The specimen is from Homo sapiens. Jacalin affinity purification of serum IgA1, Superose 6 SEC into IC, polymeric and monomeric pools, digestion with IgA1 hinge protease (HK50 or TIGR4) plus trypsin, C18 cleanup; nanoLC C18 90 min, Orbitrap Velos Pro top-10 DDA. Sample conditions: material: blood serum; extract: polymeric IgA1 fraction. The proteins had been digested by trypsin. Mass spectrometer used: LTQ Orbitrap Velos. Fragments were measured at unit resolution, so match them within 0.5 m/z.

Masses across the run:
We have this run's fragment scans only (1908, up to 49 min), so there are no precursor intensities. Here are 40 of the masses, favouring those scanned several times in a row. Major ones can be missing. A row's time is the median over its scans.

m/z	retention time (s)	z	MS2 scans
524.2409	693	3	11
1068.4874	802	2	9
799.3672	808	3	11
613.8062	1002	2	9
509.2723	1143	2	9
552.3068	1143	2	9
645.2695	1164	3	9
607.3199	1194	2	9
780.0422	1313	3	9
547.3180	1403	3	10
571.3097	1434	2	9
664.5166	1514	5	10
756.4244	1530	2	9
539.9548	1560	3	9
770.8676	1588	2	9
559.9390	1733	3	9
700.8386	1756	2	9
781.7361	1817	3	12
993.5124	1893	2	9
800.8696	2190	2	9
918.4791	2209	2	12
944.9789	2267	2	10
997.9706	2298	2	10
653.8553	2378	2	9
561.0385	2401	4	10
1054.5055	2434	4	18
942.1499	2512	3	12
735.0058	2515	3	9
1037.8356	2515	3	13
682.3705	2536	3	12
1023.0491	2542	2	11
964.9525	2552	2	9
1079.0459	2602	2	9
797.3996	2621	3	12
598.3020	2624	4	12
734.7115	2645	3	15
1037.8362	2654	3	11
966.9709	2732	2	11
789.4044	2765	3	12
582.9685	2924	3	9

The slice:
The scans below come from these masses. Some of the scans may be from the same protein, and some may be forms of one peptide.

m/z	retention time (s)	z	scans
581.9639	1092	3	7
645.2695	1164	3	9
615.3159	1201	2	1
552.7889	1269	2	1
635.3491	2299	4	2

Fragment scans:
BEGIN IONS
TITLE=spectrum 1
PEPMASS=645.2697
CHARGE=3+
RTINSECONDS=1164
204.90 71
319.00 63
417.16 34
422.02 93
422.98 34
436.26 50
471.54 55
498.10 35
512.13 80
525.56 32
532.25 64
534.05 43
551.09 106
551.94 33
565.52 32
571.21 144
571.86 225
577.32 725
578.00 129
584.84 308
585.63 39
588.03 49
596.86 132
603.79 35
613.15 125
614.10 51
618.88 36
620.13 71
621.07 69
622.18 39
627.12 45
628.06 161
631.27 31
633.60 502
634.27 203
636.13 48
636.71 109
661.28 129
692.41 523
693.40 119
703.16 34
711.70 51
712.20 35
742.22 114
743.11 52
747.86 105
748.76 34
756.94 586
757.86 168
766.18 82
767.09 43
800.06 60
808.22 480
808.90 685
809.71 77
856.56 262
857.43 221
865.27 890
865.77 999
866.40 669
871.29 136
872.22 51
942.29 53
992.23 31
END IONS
Ranking:
1. GFNCESKPEAEETCFDK (99%)
What each peak is: 319.00 is b3; 422.02 is b4; 422.98 is b4 isotope; 471.54 is y8 2+; 512.13 is y4; 532.25 is b10 2+; 534.05 is b5-NH3; 551.09 is b5; 551.94 is b5 isotope; 577.32 is y15 3+; 584.84 is y10 2+; 596.86 is b11 2+; 613.15 is y5; 614.10 is y5 isotope; 620.13 is b6-H2O; 661.28 is b12 2+; 692.41 is y12 2+; 711.70 is b13 2+; 742.22 is y6; 743.11 is y6 isotope; 747.86 is y13-H2O 2+; 756.94 is y13 2+; 766.18 is b7; 767.09 is b7 isotope; 808.22 is y14 2+; 865.77 is y15 2+; 871.29 is y7; 872.22 is y7 isotope; 942.29 is y8; 992.23 is b9

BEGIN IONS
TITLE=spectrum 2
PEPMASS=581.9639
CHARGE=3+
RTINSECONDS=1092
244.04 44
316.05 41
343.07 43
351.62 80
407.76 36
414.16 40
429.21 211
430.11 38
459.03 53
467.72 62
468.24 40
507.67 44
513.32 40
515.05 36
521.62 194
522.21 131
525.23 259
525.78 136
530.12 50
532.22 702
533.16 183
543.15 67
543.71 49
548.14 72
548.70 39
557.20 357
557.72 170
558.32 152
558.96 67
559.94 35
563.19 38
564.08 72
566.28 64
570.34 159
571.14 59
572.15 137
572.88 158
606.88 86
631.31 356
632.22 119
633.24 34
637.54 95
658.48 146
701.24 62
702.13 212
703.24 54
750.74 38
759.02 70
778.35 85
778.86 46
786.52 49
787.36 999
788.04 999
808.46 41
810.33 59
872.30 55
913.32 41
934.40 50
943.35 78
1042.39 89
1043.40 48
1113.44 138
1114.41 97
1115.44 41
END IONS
Ranking:
1. AVGDKLPECEAVCGKPK (99%)
What each peak is: 244.04 is y2; 343.07 is b4; 351.62 is y7 2+; 429.21 is y4; 430.11 is y4 isotope; 467.72 is y9 2+; 521.62 is b10 2+; 525.23 is y15 3+; 532.22 is y5; 533.16 is y5 isotope; 557.20 is b11 2+; 566.28 is b6-H2O; 572.15 is y11-NH3 2+ or y11-H2O 2+; 606.88 is b12 2+; 631.31 is y6; 632.22 is y6 isotope; 637.54 is y12 2+; 658.48 is b13 2+; 701.24 is y13 2+; 759.02 is y14 2+; 778.35 is y15-H2O 2+; 787.36 is y15 2+; 810.33 is b8; 913.32 is b9; 934.40 is y9; 1042.39 is b10; 1043.40 is b10 isotope; 1113.44 is b11; 1114.41 is b11 isotope

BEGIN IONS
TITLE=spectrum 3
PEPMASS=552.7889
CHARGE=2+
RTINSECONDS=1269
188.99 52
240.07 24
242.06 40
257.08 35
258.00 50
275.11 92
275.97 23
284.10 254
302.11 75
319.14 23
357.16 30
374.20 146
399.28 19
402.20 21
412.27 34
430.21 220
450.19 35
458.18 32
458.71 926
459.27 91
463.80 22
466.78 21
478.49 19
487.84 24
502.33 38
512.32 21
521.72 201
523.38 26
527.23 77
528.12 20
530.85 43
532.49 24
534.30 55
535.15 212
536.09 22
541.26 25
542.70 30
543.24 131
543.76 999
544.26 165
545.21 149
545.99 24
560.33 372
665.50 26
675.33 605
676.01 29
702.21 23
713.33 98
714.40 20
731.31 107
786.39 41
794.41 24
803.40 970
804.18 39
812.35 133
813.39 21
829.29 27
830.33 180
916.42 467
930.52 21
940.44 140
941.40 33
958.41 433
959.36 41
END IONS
Ranking:
1. EFPNDQVKK (80%)
What each peak is: 257.08 is y2-H2O; 275.11 is y2; 374.20 is y3 or b3; 502.33 is y4; 543.76 is p-H2O 2+; 713.33 is b6-H2O or y6-H2O; 731.31 is y6 or b6; 812.35 is b7-H2O; 830.33 is b7; 940.44 is b8-H2O; 958.41 is b8; 959.36 is b8 isotope

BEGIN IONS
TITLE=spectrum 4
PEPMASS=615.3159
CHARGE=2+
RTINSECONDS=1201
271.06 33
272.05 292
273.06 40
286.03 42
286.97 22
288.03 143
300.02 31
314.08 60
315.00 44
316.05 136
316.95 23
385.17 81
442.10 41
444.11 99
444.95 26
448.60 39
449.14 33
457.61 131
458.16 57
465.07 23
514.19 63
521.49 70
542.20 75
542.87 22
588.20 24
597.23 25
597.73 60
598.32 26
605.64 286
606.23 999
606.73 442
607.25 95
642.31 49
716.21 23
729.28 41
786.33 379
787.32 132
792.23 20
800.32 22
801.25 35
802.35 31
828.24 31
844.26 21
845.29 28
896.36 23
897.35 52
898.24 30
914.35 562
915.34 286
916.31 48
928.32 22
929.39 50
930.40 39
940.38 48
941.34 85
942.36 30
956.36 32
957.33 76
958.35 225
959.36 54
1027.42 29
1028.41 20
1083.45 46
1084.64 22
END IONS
Ranking:
1. ENASEGKGPGKR (90%)
What each peak is: 385.17 is b4-NH3; 588.20 is b6; 606.23 is p-H2O 2+; 642.31 is y6; 716.21 is b7; 828.24 is y8; 897.35 is y9-H2O; 898.24 is y9-H2O isotope; 1083.45 is y11-NH3; 1084.64 is y11-NH3 isotope

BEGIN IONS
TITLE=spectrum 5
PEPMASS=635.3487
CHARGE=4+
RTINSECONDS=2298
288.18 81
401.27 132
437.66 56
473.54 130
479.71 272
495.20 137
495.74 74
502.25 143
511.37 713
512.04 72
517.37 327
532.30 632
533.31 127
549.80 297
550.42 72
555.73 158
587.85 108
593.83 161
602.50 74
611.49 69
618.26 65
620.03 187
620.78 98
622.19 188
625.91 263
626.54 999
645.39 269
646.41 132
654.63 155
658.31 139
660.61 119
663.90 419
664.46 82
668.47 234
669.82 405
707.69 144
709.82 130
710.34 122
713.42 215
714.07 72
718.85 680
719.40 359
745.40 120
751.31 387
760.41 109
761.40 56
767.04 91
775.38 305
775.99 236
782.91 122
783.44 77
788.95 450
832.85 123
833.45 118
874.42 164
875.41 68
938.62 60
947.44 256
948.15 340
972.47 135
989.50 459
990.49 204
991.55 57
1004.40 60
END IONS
Ranking:
1. CAGLHLPPRAPSSPALQALAGQAGVR (85%)
What each peak is: 473.54 is b9 2+; 626.54 is y13 2+; 658.31 is y7; 669.82 is y14 2+; 713.42 is y15 2+ or b22 3+; 719.40 is b15-H2O 2+; 775.99 is b16-H2O 2+; 788.95 is y24 3+ or b25 3+; 972.47 is y20 2+

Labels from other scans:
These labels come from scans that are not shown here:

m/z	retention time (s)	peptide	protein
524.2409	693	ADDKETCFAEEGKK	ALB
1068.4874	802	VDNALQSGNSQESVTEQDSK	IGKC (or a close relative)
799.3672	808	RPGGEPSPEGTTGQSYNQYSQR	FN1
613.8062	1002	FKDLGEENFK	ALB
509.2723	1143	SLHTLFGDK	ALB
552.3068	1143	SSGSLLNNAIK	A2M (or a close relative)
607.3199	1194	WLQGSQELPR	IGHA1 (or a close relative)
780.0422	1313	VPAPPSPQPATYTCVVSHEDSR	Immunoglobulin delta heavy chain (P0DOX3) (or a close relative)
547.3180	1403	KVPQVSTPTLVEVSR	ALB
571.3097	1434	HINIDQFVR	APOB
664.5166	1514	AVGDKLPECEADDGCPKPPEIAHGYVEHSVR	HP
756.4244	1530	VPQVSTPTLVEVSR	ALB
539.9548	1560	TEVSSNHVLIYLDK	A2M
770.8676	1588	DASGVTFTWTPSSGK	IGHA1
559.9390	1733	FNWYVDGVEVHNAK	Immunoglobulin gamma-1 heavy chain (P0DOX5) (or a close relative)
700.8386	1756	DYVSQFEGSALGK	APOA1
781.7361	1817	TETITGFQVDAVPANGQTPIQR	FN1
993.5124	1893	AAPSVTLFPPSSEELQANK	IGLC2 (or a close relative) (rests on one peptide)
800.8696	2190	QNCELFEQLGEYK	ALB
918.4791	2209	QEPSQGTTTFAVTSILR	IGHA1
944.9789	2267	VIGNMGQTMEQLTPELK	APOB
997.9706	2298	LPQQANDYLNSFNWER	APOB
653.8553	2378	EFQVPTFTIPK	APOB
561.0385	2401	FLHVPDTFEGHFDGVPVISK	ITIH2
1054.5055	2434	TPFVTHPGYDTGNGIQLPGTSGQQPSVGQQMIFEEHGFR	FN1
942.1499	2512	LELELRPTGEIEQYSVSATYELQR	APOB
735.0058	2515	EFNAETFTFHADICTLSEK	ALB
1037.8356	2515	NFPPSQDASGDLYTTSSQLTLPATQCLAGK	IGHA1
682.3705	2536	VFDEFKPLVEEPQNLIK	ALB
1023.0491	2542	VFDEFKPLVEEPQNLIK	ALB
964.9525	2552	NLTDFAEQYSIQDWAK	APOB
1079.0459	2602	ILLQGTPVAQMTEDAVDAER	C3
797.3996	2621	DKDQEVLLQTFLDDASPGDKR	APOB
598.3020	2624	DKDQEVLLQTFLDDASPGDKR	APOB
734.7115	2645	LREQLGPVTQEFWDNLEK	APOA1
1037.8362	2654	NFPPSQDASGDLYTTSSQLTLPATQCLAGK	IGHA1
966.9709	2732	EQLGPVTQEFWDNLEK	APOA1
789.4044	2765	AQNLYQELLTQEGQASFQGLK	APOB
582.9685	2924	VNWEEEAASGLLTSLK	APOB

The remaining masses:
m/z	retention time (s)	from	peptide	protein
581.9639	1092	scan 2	AVGDKLPECEAVCGKPK	HP (or a close relative)
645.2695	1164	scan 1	GFNCESKPEAEETCFDK	FN1
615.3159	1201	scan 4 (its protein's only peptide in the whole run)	ENASEGKGPGKR	CHD2 (rests on one peptide)
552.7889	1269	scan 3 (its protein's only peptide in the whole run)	EFPNDQVKK (uncertain)	FBXO44, if the peptide is right (rests on one peptide)
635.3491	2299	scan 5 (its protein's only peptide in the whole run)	CAGLHLPPRAPSSPALQALAGQAGVR	RUSC1 (rests on one peptide)